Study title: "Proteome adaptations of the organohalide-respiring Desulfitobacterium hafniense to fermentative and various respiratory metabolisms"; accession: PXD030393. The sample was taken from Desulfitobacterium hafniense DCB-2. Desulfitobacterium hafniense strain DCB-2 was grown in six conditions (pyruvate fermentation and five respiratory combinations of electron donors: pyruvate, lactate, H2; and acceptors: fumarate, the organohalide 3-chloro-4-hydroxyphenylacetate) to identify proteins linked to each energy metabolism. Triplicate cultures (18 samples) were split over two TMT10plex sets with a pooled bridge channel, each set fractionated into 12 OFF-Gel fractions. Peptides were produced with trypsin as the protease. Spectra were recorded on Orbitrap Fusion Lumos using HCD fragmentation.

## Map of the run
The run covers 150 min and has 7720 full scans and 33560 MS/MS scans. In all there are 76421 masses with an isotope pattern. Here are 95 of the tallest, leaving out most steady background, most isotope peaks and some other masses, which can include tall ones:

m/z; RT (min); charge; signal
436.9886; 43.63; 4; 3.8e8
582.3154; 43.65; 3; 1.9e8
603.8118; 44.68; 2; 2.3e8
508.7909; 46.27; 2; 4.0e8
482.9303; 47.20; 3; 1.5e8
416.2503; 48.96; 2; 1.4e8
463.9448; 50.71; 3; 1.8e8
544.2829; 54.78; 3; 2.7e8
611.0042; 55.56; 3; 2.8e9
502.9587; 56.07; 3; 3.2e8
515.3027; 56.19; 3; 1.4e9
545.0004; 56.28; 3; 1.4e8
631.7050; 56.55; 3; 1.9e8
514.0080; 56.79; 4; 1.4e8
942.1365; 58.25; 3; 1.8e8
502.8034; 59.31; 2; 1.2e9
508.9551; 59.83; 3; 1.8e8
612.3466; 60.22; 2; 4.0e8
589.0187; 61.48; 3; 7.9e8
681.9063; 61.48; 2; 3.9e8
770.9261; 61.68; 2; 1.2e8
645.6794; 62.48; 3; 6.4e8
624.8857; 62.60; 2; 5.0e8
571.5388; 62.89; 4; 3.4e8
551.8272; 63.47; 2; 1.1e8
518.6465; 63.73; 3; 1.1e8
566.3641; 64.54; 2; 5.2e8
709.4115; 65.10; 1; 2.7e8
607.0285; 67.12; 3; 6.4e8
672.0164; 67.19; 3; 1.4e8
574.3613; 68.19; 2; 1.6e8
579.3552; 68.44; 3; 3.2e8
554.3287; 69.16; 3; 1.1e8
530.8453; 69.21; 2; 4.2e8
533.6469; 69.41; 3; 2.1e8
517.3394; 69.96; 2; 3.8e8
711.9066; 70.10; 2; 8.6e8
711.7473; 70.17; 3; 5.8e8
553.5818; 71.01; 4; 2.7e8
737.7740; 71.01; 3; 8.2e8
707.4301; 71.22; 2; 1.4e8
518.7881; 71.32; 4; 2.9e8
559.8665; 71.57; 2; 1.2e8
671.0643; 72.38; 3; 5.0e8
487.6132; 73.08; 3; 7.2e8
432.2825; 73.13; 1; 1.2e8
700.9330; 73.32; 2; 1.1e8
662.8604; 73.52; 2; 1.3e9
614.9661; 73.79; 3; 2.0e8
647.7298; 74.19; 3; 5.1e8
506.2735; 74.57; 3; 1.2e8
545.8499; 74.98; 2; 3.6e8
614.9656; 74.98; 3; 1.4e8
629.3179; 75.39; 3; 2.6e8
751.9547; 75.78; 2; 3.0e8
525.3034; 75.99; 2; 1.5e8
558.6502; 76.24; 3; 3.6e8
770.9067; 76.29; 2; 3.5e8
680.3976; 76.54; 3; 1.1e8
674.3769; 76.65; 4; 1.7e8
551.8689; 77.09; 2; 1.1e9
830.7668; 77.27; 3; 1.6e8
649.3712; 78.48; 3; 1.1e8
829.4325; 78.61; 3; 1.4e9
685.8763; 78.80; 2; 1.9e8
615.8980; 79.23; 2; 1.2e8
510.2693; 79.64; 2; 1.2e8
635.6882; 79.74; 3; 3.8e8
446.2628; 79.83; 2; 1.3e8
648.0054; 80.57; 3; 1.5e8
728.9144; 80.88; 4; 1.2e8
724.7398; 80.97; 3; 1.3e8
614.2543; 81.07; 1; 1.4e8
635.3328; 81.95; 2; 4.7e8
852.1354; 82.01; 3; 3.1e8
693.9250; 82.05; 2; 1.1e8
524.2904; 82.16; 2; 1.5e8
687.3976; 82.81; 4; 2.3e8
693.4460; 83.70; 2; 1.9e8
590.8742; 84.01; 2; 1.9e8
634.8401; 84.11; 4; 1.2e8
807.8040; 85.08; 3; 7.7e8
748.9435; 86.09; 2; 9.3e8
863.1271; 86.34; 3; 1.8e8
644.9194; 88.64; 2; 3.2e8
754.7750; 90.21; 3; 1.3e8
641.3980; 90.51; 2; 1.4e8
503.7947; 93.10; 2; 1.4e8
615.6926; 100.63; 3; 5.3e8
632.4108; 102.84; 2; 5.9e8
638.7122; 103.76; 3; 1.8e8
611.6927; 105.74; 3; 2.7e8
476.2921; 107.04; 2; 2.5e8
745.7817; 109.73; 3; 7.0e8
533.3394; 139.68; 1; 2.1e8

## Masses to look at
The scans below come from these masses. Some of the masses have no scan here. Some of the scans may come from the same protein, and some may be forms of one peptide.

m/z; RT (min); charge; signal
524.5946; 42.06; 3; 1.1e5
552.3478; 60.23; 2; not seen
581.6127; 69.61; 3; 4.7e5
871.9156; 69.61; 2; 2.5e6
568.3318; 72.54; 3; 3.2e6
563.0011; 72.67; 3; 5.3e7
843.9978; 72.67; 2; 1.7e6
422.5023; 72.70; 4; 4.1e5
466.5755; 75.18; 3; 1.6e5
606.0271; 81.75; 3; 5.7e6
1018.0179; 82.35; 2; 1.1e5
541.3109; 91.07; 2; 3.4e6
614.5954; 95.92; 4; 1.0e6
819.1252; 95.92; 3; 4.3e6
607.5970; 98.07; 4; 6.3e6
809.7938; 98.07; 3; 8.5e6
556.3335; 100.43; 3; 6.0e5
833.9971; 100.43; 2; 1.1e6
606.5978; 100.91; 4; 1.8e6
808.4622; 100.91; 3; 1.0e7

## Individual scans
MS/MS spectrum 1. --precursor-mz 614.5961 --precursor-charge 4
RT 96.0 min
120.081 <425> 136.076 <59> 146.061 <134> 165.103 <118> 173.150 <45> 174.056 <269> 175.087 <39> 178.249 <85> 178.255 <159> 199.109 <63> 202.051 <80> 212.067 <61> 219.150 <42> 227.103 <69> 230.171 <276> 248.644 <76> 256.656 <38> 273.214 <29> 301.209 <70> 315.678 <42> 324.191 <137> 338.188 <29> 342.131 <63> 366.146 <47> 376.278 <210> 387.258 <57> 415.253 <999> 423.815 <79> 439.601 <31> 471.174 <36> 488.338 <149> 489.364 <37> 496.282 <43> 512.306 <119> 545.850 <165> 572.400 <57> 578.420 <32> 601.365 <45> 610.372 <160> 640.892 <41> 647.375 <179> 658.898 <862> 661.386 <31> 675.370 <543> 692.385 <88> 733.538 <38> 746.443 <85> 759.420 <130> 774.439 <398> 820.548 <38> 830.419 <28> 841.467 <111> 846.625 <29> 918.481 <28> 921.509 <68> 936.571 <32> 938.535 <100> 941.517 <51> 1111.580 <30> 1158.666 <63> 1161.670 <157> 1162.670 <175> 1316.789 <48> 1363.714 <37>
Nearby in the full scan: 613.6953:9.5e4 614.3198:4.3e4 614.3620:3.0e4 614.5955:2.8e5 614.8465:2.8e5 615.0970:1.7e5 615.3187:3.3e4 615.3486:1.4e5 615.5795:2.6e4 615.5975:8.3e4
Peptide call: (tmt)-ANPYVFW(diox)PEDEIK(tmt)K(tmt) - good
Protein: Sulfite reductase, dissimilatory-type alpha subunit (Dhaf_0252, B8G0Q1)
Peak assignments:
  120.081 imm F
  136.076 imm Y
  199.109 PE-28 internal
  227.103 PE internal
  230.171 intact tag
  273.214 a1
  301.209 b1
  342.131 PED internal
  366.146 FW(diox) internal
  376.278 y1
  387.258 a2
  415.253 b2
  423.815 y3^2
  439.601 y7^3
  471.174 PEDE internal
  488.338 y4^2
  512.306 b3
  545.850 y5^2
  601.365 y6-18^2
  610.372 y6^2
  647.375 a4
  658.898 y7^2
  675.370 b4
  733.538 y2
  746.443 a5
  759.420 y8-17^2
  774.439 b5
  841.467 y9^2
  846.625 y3
  921.509 b6
  941.517 PEDEIK(tmt) internal
  1316.789 y7

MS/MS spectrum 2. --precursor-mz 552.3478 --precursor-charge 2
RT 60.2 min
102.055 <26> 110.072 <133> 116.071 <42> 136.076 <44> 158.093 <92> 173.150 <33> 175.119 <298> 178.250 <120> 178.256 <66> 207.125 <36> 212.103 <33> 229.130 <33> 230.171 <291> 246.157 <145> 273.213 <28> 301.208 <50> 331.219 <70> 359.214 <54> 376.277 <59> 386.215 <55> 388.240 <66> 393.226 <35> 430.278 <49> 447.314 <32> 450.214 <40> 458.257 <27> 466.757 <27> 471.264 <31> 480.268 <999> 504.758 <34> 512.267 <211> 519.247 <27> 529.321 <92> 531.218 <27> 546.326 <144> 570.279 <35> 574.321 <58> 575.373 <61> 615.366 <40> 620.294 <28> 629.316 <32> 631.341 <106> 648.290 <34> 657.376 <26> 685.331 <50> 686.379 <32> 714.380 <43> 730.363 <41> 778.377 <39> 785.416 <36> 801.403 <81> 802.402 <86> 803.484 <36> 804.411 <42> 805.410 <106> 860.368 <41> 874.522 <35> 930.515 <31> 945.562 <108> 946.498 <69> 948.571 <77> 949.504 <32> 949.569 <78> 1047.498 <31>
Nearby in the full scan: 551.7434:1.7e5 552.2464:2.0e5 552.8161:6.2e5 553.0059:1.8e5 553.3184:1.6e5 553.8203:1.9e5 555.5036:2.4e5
Peptide call: unassigned

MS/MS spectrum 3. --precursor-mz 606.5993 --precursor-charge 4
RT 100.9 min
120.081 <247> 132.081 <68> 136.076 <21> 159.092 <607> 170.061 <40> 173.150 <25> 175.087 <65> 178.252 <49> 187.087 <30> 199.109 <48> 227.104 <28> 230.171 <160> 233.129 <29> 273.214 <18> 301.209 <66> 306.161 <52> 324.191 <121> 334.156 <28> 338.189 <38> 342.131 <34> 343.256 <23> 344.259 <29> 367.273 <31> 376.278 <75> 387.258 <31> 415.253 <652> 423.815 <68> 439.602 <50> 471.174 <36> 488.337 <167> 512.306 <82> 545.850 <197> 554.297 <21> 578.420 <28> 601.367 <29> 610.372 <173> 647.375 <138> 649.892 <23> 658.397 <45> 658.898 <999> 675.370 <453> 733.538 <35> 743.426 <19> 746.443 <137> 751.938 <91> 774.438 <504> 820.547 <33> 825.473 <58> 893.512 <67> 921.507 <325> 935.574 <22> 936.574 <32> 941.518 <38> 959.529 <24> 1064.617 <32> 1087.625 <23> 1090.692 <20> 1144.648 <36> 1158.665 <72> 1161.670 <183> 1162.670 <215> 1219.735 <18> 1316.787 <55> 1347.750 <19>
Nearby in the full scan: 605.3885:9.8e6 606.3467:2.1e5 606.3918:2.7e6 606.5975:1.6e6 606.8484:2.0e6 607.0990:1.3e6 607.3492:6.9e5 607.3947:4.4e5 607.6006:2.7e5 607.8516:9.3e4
Relative to scan 1, this peptide measures about 31.99 Da lighter. The peaks in common include that scan's y2, y3^2, y4^2, y5^2, y6^2, y7, y7^2 and y7^3. Shifted by that mass, divided by the ion's charge: scan 1's y9^2 to 825.473.
Peptide call: (tmt)-ANPYVFWPEDEIK(tmt)K(tmt) - firm
Protein: Sulfite reductase, dissimilatory-type alpha subunit (Dhaf_0252, B8G0Q1)
Peak assignments:
  120.081 imm F
  136.076 imm Y
  159.092 imm W
  199.109 PE-28 internal
  227.104 PE internal
  230.171 intact tag
  273.214 a1
  301.209 b1
  306.161 FW-28 internal
  334.156 FW internal
  342.131 PED internal
  367.273 y2^2
  376.278 y1
  387.258 a2
  415.253 b2
  423.815 y3^2
  439.602 y7^3
  471.174 PEDE internal
  488.337 y4^2
  512.306 b3
  545.850 y5^2
  601.367 y6-18^2
  610.372 y6^2
  647.375 a4
  649.892 y7-18^2
  658.898 y7^2
  675.370 b4
  733.538 y2
  743.426 y8-17^2
  746.443 a5
  751.938 y8^2
  774.438 b5
  825.473 y9^2
  893.512 a6
  921.507 b6
  941.518 PEDEIK(tmt) internal
  1090.692 y5
  1219.735 y6
  1316.787 y7

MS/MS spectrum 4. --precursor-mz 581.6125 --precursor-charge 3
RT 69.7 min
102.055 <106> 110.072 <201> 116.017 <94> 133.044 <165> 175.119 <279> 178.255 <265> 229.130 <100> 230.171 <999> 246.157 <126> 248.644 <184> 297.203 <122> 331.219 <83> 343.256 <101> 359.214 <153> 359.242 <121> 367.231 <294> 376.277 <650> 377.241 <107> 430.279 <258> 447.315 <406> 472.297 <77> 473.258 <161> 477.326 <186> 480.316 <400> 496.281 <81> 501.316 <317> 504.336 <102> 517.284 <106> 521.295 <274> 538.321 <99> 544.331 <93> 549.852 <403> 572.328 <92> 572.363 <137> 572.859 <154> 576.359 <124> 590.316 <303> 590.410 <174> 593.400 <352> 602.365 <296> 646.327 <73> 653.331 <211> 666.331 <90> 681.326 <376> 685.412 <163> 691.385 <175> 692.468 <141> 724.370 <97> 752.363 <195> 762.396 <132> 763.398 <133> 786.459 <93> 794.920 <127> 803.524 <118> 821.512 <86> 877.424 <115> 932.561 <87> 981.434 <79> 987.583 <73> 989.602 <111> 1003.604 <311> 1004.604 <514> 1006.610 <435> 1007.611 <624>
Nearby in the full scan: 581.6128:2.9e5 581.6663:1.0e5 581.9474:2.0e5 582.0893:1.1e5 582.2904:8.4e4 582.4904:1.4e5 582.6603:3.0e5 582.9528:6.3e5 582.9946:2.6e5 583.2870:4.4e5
Peptide call: (tmt)-FSGC(cam)ANDC(cam)TAAIAR - firm
Protein: Sulfite reductase, dissimilatory-type alpha subunit (Dhaf_0252, B8G0Q1)
Peak assignments:
  133.044 imm C(cam)
  175.119 y1
  229.130 y2-17
  230.171 intact tag
  246.157 y2
  359.242 y3
  377.241 b1
  430.279 y4
  501.316 y5
  521.295 b3
  602.365 y6
  653.331 a4
  681.326 b4
  724.370 a5
  752.363 b5
  762.396 y7
  877.424 y8
  981.434 b7

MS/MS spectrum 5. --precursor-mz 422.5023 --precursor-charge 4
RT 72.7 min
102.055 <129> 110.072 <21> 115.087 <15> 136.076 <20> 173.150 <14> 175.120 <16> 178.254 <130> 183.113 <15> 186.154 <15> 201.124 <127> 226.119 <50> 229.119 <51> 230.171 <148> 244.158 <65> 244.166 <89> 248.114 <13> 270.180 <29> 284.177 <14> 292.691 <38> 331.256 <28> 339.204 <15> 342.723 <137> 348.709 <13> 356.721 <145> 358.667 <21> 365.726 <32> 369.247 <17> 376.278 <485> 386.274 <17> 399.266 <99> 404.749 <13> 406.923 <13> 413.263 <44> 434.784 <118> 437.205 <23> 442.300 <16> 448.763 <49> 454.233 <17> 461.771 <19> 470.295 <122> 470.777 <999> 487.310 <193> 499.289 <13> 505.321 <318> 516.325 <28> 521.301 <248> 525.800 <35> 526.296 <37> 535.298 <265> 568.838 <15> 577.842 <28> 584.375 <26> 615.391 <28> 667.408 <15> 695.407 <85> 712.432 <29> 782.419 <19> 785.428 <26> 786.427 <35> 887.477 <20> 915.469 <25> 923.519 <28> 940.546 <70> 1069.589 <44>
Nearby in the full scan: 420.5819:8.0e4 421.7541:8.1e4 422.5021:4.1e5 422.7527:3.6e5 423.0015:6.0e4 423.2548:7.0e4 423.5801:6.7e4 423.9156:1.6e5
Peptide call: (tmt)-RTPQLDELEK(tmt) - firm
Protein: Sulfite reductase, dissimilatory-type alpha subunit (Dhaf_0252, B8G0Q1)
Peak assignments:
  102.055 imm E
  201.124 LD-28 internal
  226.119 PQ internal
  229.119 LD internal
  230.171 intact tag
  244.158 y2-18^2
  244.166 b2^2
  284.177 b3-17^2
  292.691 b3^2
  339.204 PQL internal
  356.721 b4^2
  376.278 y1
  386.274 b1
  404.749 b5-17^2
  413.263 b5^2
  454.233 PQLD internal
  461.771 b6-18^2
  470.295 b2-17
  470.777 b6^2
  487.310 y2-18
  505.321 y2
  526.296 b7-18^2
  535.298 b7^2
  584.375 b3
  695.407 b4-17
  712.432 b4
  923.519 b6-17
  940.546 b6
  1069.589 b7

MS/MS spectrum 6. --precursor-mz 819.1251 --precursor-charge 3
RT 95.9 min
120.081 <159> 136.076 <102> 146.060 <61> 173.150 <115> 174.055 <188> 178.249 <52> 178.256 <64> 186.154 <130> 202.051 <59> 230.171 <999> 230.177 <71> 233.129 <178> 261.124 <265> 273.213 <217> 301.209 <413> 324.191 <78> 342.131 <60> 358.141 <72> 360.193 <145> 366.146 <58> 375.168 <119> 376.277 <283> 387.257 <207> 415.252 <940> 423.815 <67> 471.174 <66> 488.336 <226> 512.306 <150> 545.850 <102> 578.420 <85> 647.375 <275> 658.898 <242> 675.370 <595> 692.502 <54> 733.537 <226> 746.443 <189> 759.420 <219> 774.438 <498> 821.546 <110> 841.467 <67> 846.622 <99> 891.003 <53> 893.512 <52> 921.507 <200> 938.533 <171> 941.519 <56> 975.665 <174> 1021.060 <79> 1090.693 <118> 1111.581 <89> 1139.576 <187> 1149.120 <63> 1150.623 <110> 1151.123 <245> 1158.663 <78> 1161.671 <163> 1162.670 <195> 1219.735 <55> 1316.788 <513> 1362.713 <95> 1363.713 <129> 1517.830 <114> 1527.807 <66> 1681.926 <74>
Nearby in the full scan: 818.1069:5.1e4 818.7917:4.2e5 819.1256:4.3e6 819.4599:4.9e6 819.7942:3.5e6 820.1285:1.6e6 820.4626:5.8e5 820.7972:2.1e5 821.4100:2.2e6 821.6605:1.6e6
Same neutral mass as scan 1, at another charge and at about the same time. Recurring here: that scan's y2, y3, y3^2, y4^2, y5^2, y7, y7^2 and y9^2.
Peptide call: (tmt)-ANPYVFW(diox)PEDEIK(tmt)K(tmt) - good
Protein: Sulfite reductase, dissimilatory-type alpha subunit (Dhaf_0252, B8G0Q1)
Peak assignments:
  120.081 imm F
  136.076 imm Y
  230.171 intact tag
  233.129 PY-28 internal
  261.124 PY internal
  273.213 a1
  301.209 b1
  342.131 PED internal
  360.193 PYV internal
  366.146 FW(diox) internal
  375.168 NPY internal
  376.277 y1
  387.257 a2
  415.252 b2
  423.815 y3^2
  471.174 PEDE internal
  488.336 y4^2
  512.306 b3
  545.850 y5^2
  647.375 a4
  658.898 y7^2
  675.370 b4
  733.537 y2
  746.443 a5
  759.420 y8-17^2
  774.438 b5
  841.467 y9^2
  846.622 y3
  891.003 y10^2
  893.512 a6
  921.507 b6
  941.519 PEDEIK(tmt) internal
  975.665 y4
  1021.060 y12^2
  1090.693 y5
  1111.581 a7
  1139.576 b7
  1219.735 y6
  1316.788 y7
  1517.830 y8-17
  1681.926 y9

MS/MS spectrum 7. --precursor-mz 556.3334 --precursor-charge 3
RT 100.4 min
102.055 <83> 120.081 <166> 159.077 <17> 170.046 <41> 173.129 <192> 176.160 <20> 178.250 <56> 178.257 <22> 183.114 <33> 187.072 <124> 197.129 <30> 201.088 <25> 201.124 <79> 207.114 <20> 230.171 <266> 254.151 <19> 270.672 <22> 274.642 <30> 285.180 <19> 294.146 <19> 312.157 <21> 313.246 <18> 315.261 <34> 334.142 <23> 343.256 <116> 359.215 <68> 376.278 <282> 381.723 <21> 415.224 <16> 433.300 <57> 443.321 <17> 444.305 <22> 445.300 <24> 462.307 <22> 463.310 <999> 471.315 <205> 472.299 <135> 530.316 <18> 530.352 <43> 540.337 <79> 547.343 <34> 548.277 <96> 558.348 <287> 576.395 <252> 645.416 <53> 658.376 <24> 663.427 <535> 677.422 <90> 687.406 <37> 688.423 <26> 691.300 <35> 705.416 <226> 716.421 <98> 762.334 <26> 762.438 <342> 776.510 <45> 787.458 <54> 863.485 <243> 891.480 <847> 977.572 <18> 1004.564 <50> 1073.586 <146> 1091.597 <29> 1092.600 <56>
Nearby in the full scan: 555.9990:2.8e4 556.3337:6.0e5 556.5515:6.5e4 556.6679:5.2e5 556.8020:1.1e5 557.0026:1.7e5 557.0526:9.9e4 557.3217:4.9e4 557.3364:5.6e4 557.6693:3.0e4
Peptide call: (tmt)-LQSFGEISLSK(tmt) - firm
Protein: ATP-dependent RNA helicase CshA (Dhaf_3118, B8G080)
Peak assignments:
  102.055 imm E
  120.081 imm F
  159.077 GE-28 internal
  173.129 IS-28 internal
  183.114 IS-18 internal
  187.072 GE internal
  201.124 IS internal
  230.171 intact tag
  315.261 a1
  334.142 FGE internal
  343.256 b1
  376.278 y1
  443.321 a2
  445.300 y2-18
  463.310 y2
  471.315 b2
  530.352 a3
  540.337 b3-18
  558.348 b3
  576.395 y3
  645.416 y4-18
  663.427 y4
  677.422 a4
  687.406 b4-18
  705.416 b4
  762.438 b5
  776.510 y5
  863.485 a6
  891.480 b6
  1004.564 b7
  1073.586 b8-18
  1091.597 b8

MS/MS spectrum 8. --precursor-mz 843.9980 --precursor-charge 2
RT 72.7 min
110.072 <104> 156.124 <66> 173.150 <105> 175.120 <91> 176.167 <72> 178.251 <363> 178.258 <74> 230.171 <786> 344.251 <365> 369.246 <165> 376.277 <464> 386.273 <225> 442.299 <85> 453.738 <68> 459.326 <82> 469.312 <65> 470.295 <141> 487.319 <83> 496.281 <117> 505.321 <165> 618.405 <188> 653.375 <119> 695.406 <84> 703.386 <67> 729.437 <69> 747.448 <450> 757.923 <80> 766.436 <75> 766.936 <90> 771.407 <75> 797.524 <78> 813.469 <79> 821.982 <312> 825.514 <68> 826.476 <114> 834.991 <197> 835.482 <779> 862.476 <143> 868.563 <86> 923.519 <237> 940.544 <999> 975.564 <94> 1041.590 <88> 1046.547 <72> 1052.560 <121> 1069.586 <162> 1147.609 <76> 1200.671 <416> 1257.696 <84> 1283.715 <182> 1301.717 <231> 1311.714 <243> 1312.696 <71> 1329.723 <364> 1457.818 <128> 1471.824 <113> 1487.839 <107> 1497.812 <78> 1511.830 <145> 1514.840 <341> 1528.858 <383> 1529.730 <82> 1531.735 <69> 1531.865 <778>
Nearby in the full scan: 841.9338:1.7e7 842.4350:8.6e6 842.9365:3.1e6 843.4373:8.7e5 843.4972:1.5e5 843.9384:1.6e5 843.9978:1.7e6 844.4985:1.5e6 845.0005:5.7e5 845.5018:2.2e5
Same neutral mass as scan 5, in a different charge state and at about the same time. Shared peaks include that scan's b1, b6, b7, y1 and y2.
Peptide call: (tmt)-RTPQLDELEK(tmt) - firm
Protein: Sulfite reductase, dissimilatory-type alpha subunit (Dhaf_0252, B8G0Q1)
Peak assignments:
  230.171 intact tag
  376.277 y1
  386.273 b1
  459.326 a2
  469.312 b2-18
  470.295 b2-17
  487.319 b2
  505.321 y2
  618.405 y3
  695.406 b4-17
  729.437 y4-18
  747.448 y4
  797.524 a5
  825.514 b5
  834.991 precursor-18^2
  835.482 precursor-17^2
  862.476 y5
  923.519 b6-17
  940.544 b6
  975.564 y6
  1041.590 a7
  1052.560 b7-17
  1069.586 b7
  1200.671 y8
  1283.715 y9-18
  1301.717 y9
  1311.714 b9

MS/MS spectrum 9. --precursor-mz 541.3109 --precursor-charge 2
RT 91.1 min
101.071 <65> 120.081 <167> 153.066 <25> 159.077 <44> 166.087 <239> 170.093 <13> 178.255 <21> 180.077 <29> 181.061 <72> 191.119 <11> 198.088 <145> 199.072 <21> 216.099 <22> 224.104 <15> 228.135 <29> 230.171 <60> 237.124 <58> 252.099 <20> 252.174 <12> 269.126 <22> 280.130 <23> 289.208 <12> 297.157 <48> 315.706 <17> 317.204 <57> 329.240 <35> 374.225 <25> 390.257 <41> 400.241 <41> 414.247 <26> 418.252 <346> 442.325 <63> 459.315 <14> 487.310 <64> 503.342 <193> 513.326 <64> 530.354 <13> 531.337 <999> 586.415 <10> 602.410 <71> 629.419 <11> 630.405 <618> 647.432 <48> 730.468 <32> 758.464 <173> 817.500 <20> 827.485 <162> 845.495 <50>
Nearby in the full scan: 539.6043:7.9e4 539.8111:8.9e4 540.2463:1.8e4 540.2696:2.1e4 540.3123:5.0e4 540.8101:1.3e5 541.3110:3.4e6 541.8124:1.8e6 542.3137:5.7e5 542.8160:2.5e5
Peptide call: (tmt)-STIVQSAF - firm
Protein: Sulfite reductase, dissimilatory-type alpha subunit (Dhaf_0252, B8G0Q1)
Peak assignments:
  101.071 imm Q
  120.081 imm F
  159.077 SA internal
  166.087 y1
  198.088 QS-18 internal
  216.099 QS internal
  228.135 VQ internal
  230.171 intact tag
  237.124 y2
  289.208 a1
  317.204 b1
  390.257 a2
  400.241 b2-18
  418.252 b2
  503.342 a3
  513.326 b3-18
  531.337 b3
  602.410 a4
  630.405 b4
  730.468 a5
  758.464 b5
  817.500 a6
  827.485 b6-18
  845.495 b6

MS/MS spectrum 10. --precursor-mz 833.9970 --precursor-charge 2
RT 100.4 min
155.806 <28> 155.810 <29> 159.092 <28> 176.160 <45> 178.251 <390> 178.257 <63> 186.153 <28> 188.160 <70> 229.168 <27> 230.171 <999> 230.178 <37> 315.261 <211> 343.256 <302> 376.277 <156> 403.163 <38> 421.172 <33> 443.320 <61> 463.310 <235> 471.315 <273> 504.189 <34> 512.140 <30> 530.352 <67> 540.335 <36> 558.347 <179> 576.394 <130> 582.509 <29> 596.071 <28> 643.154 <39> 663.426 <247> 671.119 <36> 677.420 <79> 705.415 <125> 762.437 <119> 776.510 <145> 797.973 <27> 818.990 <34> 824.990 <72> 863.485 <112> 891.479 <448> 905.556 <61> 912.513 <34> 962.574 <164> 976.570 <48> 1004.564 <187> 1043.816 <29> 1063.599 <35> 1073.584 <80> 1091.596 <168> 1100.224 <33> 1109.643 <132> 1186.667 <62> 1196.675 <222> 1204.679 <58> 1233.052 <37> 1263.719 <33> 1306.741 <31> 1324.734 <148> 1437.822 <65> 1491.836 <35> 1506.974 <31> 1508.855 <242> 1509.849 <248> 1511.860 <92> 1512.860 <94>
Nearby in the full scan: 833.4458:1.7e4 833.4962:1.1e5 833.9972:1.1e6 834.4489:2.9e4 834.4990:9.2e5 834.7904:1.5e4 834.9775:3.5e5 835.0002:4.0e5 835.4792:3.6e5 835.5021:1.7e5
The same neutral mass as scan 7, at another charge and at about the same time. The peaks in common include that scan's b6, b7, b8, y1, y2, y3, y4 and y5.
Peptide call: (tmt)-LQSFGEISLSK(tmt) - firm
Protein: ATP-dependent RNA helicase CshA (Dhaf_3118, B8G080)
Peak assignments:
  230.171 intact tag
  315.261 a1
  343.256 b1
  376.277 y1
  421.172 SFGE internal
  443.320 a2
  463.310 y2
  471.315 b2
  530.352 a3
  540.335 b3-18
  558.347 b3
  576.394 y3
  663.426 y4
  677.420 a4
  705.415 b4
  762.437 b5
  776.510 y5
  824.990 precursor-18^2
  863.485 a6
  891.479 b6
  905.556 y6
  962.574 y7
  976.570 a7
  1004.564 b7
  1063.599 a8
  1073.584 b8-18
  1091.596 b8
  1109.643 y8
  1186.667 b9-18
  1196.675 y9
  1204.679 b9
  1324.734 y10

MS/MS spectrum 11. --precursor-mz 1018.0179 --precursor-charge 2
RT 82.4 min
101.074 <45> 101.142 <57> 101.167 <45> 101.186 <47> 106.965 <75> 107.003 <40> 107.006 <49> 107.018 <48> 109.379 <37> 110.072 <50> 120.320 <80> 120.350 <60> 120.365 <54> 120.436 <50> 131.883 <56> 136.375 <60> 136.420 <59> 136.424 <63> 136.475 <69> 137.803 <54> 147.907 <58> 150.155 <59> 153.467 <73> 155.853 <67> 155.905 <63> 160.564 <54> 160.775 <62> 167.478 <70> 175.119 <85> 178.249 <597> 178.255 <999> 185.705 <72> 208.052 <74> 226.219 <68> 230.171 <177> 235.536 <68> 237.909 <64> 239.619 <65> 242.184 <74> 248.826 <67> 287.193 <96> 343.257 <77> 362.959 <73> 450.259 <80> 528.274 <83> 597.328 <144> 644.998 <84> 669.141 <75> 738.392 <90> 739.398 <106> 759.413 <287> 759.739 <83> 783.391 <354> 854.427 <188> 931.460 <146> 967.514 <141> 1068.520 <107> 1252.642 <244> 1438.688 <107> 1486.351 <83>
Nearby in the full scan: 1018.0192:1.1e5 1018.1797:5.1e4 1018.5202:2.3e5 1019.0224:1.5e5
Peptide call: (tmt)-GYFADALHGDLSQQQR - firm
Protein: ATP-dependent RNA helicase CshA (Dhaf_3118, B8G080)
Peak assignments:
  110.072 imm H
  175.119 y1
  230.171 intact tag
  287.193 b1
  450.259 b2
  597.328 b3
  759.413 y6
  783.391 b5
  854.427 b6
  931.460 y8
  967.514 b7
  1068.520 y9
  1252.642 y11

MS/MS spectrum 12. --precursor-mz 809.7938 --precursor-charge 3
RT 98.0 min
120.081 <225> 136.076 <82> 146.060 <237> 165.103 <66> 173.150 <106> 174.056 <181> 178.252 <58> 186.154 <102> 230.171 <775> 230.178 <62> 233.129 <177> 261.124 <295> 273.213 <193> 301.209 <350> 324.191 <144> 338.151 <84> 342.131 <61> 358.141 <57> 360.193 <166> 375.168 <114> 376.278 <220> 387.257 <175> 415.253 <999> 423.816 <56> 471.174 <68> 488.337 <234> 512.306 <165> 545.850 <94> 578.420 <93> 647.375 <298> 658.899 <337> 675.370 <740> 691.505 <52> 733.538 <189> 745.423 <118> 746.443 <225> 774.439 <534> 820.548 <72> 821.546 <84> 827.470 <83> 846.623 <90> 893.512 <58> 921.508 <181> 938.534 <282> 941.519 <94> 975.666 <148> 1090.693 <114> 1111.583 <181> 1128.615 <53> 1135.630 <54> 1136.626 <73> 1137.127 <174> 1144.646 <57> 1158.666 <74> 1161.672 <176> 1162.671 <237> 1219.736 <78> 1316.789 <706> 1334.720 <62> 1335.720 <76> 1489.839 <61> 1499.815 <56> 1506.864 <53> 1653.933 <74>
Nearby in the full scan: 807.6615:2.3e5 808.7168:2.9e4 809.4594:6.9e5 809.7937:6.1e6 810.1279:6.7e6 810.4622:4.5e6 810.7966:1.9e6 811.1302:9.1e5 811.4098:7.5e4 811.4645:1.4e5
Relative to scan 3, the neutral mass is about 3.99 Da heavier. The peaks in common include scan 3's y2, y3^2, y4^2, y5, y5^2, y6, y7 and y7^2. Moved by the same mass, divided by the ion's charge: that scan's y9^2 to 827.470.
Peptide call: (tmt)-ANPYVFW(kyn)PEDEIK(tmt)K(tmt) - good
Protein: Sulfite reductase, dissimilatory-type alpha subunit (Dhaf_0252, B8G0Q1)
Peak assignments:
  120.081 imm F
  136.076 imm Y
  230.171 intact tag
  233.129 PY-28 internal
  261.124 PY internal
  273.213 a1
  301.209 b1
  338.151 FW(kyn) internal
  342.131 PED internal
  360.193 PYV internal
  375.168 NPY internal
  376.278 y1
  387.257 a2
  415.253 b2
  423.816 y3^2
  471.174 PEDE internal
  488.337 y4^2
  512.306 b3
  545.850 y5^2
  647.375 a4
  658.899 y7^2
  675.370 b4
  733.538 y2
  745.423 y8-17^2
  746.443 a5
  774.439 b5
  827.470 y9^2
  846.623 y3
  893.512 a6
  921.508 b6
  941.519 PEDEIK(tmt) internal
  975.666 y4
  1090.693 y5
  1111.583 b7
  1219.736 y6
  1316.789 y7
  1489.839 y8-17
  1506.864 y8
  1653.933 y9

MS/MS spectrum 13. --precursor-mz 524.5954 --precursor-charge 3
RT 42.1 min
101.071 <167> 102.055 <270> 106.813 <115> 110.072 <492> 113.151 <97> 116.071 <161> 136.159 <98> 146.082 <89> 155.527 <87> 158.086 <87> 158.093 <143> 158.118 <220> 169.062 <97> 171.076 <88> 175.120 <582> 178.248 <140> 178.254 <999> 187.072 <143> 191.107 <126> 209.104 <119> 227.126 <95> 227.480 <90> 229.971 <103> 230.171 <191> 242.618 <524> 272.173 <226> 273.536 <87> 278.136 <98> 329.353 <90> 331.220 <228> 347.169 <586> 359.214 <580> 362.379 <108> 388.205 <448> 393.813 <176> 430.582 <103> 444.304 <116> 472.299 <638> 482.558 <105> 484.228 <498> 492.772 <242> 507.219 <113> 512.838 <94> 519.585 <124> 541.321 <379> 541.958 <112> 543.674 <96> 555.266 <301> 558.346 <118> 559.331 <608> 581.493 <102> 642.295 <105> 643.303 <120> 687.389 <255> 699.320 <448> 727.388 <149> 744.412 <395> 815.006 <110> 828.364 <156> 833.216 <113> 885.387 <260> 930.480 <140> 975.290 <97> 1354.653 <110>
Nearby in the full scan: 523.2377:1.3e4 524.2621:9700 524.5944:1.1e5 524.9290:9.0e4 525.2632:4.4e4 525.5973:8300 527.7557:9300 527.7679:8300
Peptide call: (tmt)-ELSQGEGSAHGDR - firm
Protein: Carbamoyl phosphate synthase small chain (carA, B8FT11)
Peak assignments:
  101.071 imm Q
  102.055 imm E
  110.072 imm H
  158.093 y1-17
  169.062 GE-18 internal
  175.120 y1
  187.072 GE internal
  209.104 AH internal
  230.171 intact tag
  242.618 y4^2
  278.136 y5^2
  331.220 a1
  347.169 y3
  359.214 b1
  444.304 a2
  472.299 b2
  484.228 y4
  541.321 b3-18
  555.266 y5
  559.331 b3
  642.295 y6
  687.389 b4
  699.320 y7
  727.388 b5-17
  744.412 b5
  828.364 y8
  885.387 y9
  930.480 b7

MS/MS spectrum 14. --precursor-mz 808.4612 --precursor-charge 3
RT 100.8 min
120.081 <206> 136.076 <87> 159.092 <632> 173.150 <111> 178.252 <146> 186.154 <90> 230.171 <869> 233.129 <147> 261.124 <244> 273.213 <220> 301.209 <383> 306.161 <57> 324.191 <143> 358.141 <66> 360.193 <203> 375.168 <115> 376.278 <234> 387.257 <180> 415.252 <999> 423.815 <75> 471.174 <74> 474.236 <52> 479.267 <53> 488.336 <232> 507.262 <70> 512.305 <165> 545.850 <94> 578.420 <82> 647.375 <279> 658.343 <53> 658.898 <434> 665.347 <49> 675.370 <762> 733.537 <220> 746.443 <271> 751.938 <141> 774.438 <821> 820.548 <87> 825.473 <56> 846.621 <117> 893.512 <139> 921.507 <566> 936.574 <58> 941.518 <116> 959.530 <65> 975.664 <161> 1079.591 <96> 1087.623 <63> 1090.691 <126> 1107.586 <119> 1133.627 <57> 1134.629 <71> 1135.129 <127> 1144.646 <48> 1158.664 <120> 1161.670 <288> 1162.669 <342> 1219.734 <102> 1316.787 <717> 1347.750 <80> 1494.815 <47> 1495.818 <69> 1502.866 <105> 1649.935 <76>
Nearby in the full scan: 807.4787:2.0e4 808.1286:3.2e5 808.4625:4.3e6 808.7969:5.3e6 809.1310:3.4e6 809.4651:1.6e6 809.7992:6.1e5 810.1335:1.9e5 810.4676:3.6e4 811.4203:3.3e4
Same neutral mass as scan 3, at another charge and at about the same time. Recurring here: that scan's y4^2, y5, y5^2, y6, y7, y7^2, y8^2 and y9^2.
Peptide call: (tmt)-ANPYVFWPEDEIK(tmt)K(tmt) - firm
Protein: Sulfite reductase, dissimilatory-type alpha subunit (Dhaf_0252, B8G0Q1)
Peak assignments:
  120.081 imm F
  136.076 imm Y
  159.092 imm W
  230.171 intact tag
  233.129 PY-28 internal
  261.124 PY internal
  273.213 a1
  301.209 b1
  360.193 PYV internal
  375.168 NPY internal
  376.278 y1
  387.257 a2
  415.252 b2
  423.815 y3^2
  471.174 PEDE internal
  474.236 NPYV internal
  488.336 y4^2
  507.262 PYVF internal
  512.305 b3
  545.850 y5^2
  647.375 a4
  658.343 b4-17
  658.898 y7^2
  675.370 b4
  733.537 y2
  746.443 a5
  751.938 y8^2
  774.438 b5
  825.473 y9^2
  846.621 y3
  893.512 a6
  921.507 b6
  941.518 PEDEIK(tmt) internal
  975.664 y4
  1079.591 a7
  1090.691 y5
  1107.586 b7
  1219.734 y6
  1316.787 y7
  1502.866 y8
  1649.935 y9

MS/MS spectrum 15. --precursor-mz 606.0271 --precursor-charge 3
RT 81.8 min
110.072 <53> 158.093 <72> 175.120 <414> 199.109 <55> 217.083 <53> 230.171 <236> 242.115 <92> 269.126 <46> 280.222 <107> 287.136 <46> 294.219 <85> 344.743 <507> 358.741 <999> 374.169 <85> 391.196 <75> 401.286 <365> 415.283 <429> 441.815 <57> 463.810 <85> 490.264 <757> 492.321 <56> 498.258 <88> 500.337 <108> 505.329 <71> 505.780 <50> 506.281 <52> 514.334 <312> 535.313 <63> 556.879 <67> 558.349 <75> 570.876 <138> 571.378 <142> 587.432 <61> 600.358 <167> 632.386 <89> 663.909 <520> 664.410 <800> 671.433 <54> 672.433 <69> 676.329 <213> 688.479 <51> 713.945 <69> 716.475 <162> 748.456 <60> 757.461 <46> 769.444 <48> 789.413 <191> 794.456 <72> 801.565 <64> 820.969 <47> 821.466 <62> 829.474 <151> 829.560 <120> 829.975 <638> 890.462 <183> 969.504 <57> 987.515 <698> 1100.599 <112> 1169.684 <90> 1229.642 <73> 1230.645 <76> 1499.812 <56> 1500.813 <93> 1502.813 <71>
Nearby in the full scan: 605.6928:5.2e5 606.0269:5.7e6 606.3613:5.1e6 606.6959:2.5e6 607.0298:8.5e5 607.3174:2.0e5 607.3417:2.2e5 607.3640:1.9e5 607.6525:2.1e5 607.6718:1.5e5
Peptide call: (tmt)-K(tmt)ELPTLADVSER - firm
Protein: ATP-dependent RNA helicase CshA (Dhaf_3118, B8G080)
Peak assignments:
  158.093 y1-17
  175.120 y1
  199.109 PT internal
  217.083 SE internal
  230.171 intact tag
  287.136 y2-17
  294.219 b1^2
  358.741 b2^2
  374.169 y3-17
  391.196 y3
  415.283 b3^2
  463.810 b4^2
  490.264 y4
  498.258 PTLAD internal
  505.329 b5-18^2
  514.334 b5^2
  570.876 b6^2
  571.378 b6^2 iso1
  587.432 b1
  663.909 b8^2
  664.410 b8^2 iso1
  676.329 y6
  688.479 a2
  716.475 b2
  789.413 y7
  801.565 a3
  829.560 b3
  890.462 y8
  969.504 y9-18
  987.515 y9
  1100.599 y10
  1229.642 y11
  1230.645 y11 iso1

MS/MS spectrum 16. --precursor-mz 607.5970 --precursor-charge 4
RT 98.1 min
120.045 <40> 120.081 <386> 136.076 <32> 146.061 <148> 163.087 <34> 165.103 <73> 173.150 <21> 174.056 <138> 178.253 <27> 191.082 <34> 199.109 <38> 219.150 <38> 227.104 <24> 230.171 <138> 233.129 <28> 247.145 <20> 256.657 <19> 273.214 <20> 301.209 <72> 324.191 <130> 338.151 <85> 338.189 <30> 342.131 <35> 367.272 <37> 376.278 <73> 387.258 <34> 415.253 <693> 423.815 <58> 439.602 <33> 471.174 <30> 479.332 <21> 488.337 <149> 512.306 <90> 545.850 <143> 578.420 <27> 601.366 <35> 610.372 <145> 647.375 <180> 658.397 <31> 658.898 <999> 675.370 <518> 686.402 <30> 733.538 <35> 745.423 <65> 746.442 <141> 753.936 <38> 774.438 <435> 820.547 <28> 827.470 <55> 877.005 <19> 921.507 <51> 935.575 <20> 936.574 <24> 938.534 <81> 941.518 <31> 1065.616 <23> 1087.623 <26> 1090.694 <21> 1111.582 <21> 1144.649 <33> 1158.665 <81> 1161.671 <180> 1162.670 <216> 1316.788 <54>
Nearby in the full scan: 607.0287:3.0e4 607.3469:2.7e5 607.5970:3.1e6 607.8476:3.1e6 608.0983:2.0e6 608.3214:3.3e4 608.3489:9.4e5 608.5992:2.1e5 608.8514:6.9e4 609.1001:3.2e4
The same neutral mass as scan 12, in a different charge state and at about the same time. Shared peaks include that scan's y2, y3^2, y4^2, y5, y5^2, y7, y7^2 and y9^2.
Peptide call: (tmt)-ANPYVFW(kyn)PEDEIK(tmt)K(tmt) - good
Protein: Sulfite reductase, dissimilatory-type alpha subunit (Dhaf_0252, B8G0Q1)
Peak assignments:
  120.081 imm F
  136.076 imm Y
  199.109 PE-28 internal
  219.150 VF-28 internal
  227.104 PE internal
  230.171 intact tag
  247.145 VF internal
  273.214 a1
  301.209 b1
  338.151 FW(kyn) internal
  342.131 PED internal
  367.272 y2^2
  376.278 y1
  387.258 a2
  415.253 b2
  423.815 y3^2
  439.602 y7^3
  471.174 PEDE internal
  479.332 y4-18^2
  488.337 y4^2
  512.306 b3
  545.850 y5^2
  601.366 y6-18^2
  610.372 y6^2
  647.375 a4
  658.898 y7^2
  675.370 b4
  733.538 y2
  745.423 y8-17^2
  746.442 a5
  753.936 y8^2
  774.438 b5
  827.470 y9^2
  877.005 y10^2
  921.507 b6
  941.518 PEDEIK(tmt) internal
  1090.694 y5
  1111.582 b7
  1316.788 y7

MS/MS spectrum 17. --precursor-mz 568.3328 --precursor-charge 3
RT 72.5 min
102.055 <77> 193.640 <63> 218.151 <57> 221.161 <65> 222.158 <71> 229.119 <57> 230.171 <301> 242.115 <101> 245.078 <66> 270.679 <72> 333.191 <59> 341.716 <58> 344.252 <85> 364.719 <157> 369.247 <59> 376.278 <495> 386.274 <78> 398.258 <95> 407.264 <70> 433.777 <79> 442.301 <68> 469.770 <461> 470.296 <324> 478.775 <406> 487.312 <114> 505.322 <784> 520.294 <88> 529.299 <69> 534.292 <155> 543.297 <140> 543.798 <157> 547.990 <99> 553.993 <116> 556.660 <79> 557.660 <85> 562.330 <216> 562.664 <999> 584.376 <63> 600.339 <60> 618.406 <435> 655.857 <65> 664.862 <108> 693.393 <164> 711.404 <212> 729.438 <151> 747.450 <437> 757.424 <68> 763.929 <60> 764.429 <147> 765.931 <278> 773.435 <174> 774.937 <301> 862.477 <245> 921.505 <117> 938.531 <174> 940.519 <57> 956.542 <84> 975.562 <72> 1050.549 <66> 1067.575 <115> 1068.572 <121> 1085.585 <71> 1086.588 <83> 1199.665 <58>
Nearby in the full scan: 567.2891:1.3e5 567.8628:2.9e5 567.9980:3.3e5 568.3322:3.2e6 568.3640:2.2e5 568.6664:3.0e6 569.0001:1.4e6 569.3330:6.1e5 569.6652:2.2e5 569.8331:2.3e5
Compared with scan 8, the neutral mass is about 16.00 Da heavier. Recurring here: scan 8's b1, y1, y2, y3, y4, y5 and y6. Moved by the same mass: that scan's b6 to 956.542, b7 to 1085.585.
Peptide call: (tmt)-RTP(ox)QLDELEK(tmt) - fair
Protein: Sulfite reductase, dissimilatory-type alpha subunit (Dhaf_0252, B8G0Q1), if the peptide is right
Peak assignments:
  102.055 imm E
  193.640 b1^2
  229.119 LD internal
  230.171 intact tag
  242.115 P(ox)Q internal
  245.078 DE internal
  364.719 b4^2
  376.278 y1
  386.274 b1
  469.770 b6-18^2
  470.296 b2-17
  478.775 b6^2
  487.312 y2-18
  505.322 y2
  534.292 b7-18^2
  543.297 b7^2
  543.798 y7-17^2
  562.330 precursor-18^3
  618.406 y3
  711.404 b4-17
  729.438 y4-18
  747.450 y4
  862.477 y5
  938.531 b6-18
  956.542 b6
  975.562 y6
  1067.575 b7-18
  1068.572 b7-18 iso1
  1085.585 b7
  1086.588 y7-17

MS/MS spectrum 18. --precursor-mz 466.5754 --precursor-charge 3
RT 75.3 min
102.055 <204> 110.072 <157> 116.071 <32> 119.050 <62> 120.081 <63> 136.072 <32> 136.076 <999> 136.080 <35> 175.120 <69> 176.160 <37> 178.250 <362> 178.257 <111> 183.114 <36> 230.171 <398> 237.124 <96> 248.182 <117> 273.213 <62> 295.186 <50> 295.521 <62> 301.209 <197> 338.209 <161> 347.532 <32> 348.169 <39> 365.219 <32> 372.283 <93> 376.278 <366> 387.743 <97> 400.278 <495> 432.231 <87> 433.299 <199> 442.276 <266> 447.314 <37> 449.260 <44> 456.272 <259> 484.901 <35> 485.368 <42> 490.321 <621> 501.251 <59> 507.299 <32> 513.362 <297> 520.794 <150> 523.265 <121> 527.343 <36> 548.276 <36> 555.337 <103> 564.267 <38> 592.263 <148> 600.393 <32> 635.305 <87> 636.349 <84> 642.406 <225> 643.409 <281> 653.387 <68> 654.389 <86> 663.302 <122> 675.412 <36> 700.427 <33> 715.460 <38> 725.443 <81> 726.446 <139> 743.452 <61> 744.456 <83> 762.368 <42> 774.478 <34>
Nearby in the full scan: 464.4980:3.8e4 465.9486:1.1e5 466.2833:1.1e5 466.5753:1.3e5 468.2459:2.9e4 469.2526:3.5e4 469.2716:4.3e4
Peptide call: (tmt)-SDC(cam)AVIGTW(kyn)R - tentative
Protein: Sulfite reductase, dissimilatory-type alpha subunit (Dhaf_0252, B8G0Q1), if the peptide is right
Peak assignments:
  175.120 y1
  230.171 intact tag
  348.169 y2-17
  432.231 b2
  523.265 y4
  564.267 a3
  592.263 b3
  635.305 a4
  636.349 y5
  663.302 b4
  762.368 b5

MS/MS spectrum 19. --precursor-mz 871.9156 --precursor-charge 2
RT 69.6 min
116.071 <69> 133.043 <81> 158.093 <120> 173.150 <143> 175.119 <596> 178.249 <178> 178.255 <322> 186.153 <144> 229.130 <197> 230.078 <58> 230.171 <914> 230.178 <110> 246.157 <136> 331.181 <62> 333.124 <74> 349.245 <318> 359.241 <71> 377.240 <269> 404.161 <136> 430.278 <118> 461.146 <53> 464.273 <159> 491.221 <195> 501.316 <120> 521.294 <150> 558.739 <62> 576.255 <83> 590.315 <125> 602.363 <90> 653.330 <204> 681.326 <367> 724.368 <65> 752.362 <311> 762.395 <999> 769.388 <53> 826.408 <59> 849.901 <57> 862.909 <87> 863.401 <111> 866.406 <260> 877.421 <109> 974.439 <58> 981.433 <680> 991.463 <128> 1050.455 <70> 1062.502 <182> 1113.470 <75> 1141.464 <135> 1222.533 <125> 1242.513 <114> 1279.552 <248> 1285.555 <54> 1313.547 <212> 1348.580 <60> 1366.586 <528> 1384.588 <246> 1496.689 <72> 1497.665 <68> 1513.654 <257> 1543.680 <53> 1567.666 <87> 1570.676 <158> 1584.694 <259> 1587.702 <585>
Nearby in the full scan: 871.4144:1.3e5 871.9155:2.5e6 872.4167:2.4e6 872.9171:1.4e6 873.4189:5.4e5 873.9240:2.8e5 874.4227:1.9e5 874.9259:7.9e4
Same neutral mass as scan 4, in a different charge state and at about the same time. Recurring here: that scan's y1, y2, y3, y4, y5, y6, y7 and y8.
Peptide call: (tmt)-FSGC(cam)ANDC(cam)TAAIAR - firm
Protein: Sulfite reductase, dissimilatory-type alpha subunit (Dhaf_0252, B8G0Q1)
Peak assignments:
  133.043 imm C(cam)
  158.093 y1-17
  175.119 y1
  229.130 y2-17
  230.078 ND internal
  230.171 intact tag
  246.157 y2
  333.124 C(cam)TA internal
  349.245 a1
  359.241 y3
  377.240 b1
  404.161 C(cam)TAA internal
  430.278 y4
  461.146 C(cam)AND internal
  464.273 b2
  501.316 y5
  521.294 b3
  602.363 y6
  653.330 a4
  681.326 b4
  724.368 a5
  752.362 b5
  762.395 y7
  862.909 precursor-18^2
  863.401 precursor-17^2
  866.406 b6
  877.421 y8
  974.439 y9-17
  981.433 b7
  991.463 y9
  1062.502 y10
  1113.470 a8
  1141.464 b8
  1222.533 y11
  1242.513 b9
  1279.552 y12
  1285.555 a10
  1313.547 b10
  1348.580 y13-18
  1366.586 y13
  1384.588 b11
  1497.665 b12

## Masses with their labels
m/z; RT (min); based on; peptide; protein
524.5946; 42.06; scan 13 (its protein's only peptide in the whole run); (tmt)-ELSQGEGSAHGDR; carA (rests on one peptide)
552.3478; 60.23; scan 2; unknown; -
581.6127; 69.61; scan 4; (tmt)-FSGC(cam)ANDC(cam)TAAIAR; Sulfite reductase, dissimilatory-type alpha subunit (B8G0Q1)
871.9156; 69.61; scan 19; (tmt)-FSGC(cam)ANDC(cam)TAAIAR; Sulfite reductase, dissimilatory-type alpha subunit (B8G0Q1)
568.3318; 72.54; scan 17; (tmt)-RTP(ox)QLDELEK(tmt) (uncertain); Sulfite reductase, dissimilatory-type alpha subunit (B8G0Q1), if the peptide is right
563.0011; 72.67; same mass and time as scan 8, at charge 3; (tmt)-RTPQLDELEK(tmt); Sulfite reductase, dissimilatory-type alpha subunit (B8G0Q1)
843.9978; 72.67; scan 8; (tmt)-RTPQLDELEK(tmt); Sulfite reductase, dissimilatory-type alpha subunit (B8G0Q1)
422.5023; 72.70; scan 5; (tmt)-RTPQLDELEK(tmt); Sulfite reductase, dissimilatory-type alpha subunit (B8G0Q1)
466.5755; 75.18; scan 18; (tmt)-SDC(cam)AVIGTW(kyn)R (only a guess); Sulfite reductase, dissimilatory-type alpha subunit (B8G0Q1), if the peptide is right
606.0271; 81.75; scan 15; (tmt)-K(tmt)ELPTLADVSER; ATP-dependent RNA helicase CshA (B8G080)
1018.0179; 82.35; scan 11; (tmt)-GYFADALHGDLSQQQR; ATP-dependent RNA helicase CshA (B8G080)
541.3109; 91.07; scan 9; (tmt)-STIVQSAF; Sulfite reductase, dissimilatory-type alpha subunit (B8G0Q1)
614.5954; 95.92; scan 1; (tmt)-ANPYVFW(diox)PEDEIK(tmt)K(tmt); Sulfite reductase, dissimilatory-type alpha subunit (B8G0Q1)
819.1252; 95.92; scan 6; (tmt)-ANPYVFW(diox)PEDEIK(tmt)K(tmt); Sulfite reductase, dissimilatory-type alpha subunit (B8G0Q1)
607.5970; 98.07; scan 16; (tmt)-ANPYVFW(kyn)PEDEIK(tmt)K(tmt); Sulfite reductase, dissimilatory-type alpha subunit (B8G0Q1)
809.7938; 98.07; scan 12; (tmt)-ANPYVFW(kyn)PEDEIK(tmt)K(tmt); Sulfite reductase, dissimilatory-type alpha subunit (B8G0Q1)
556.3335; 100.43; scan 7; (tmt)-LQSFGEISLSK(tmt); ATP-dependent RNA helicase CshA (B8G080)
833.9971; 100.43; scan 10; (tmt)-LQSFGEISLSK(tmt); ATP-dependent RNA helicase CshA (B8G080)
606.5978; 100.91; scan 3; (tmt)-ANPYVFWPEDEIK(tmt)K(tmt); Sulfite reductase, dissimilatory-type alpha subunit (B8G0Q1)
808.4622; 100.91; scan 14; (tmt)-ANPYVFWPEDEIK(tmt)K(tmt); Sulfite reductase, dissimilatory-type alpha subunit (B8G0Q1)

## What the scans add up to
- Scans 1, 3, 4, 5, 6, 8, 9, 12, 14, 16 and 19: 4 peptides of Sulfite reductase, dissimilatory-type alpha subunit (Dhaf_0252, B8G0Q1). These scans cover residues 5-14, 204-217, 306-313 and 384-397 of its 397 residues. Scans 17 and 18 may belong here too.
- Scans 7, 10, 11 and 15: 3 peptides of ATP-dependent RNA helicase CshA (Dhaf_3118, B8G080). These scans cover residues 6-16, 270-285 and 372-383 of its 530 residues.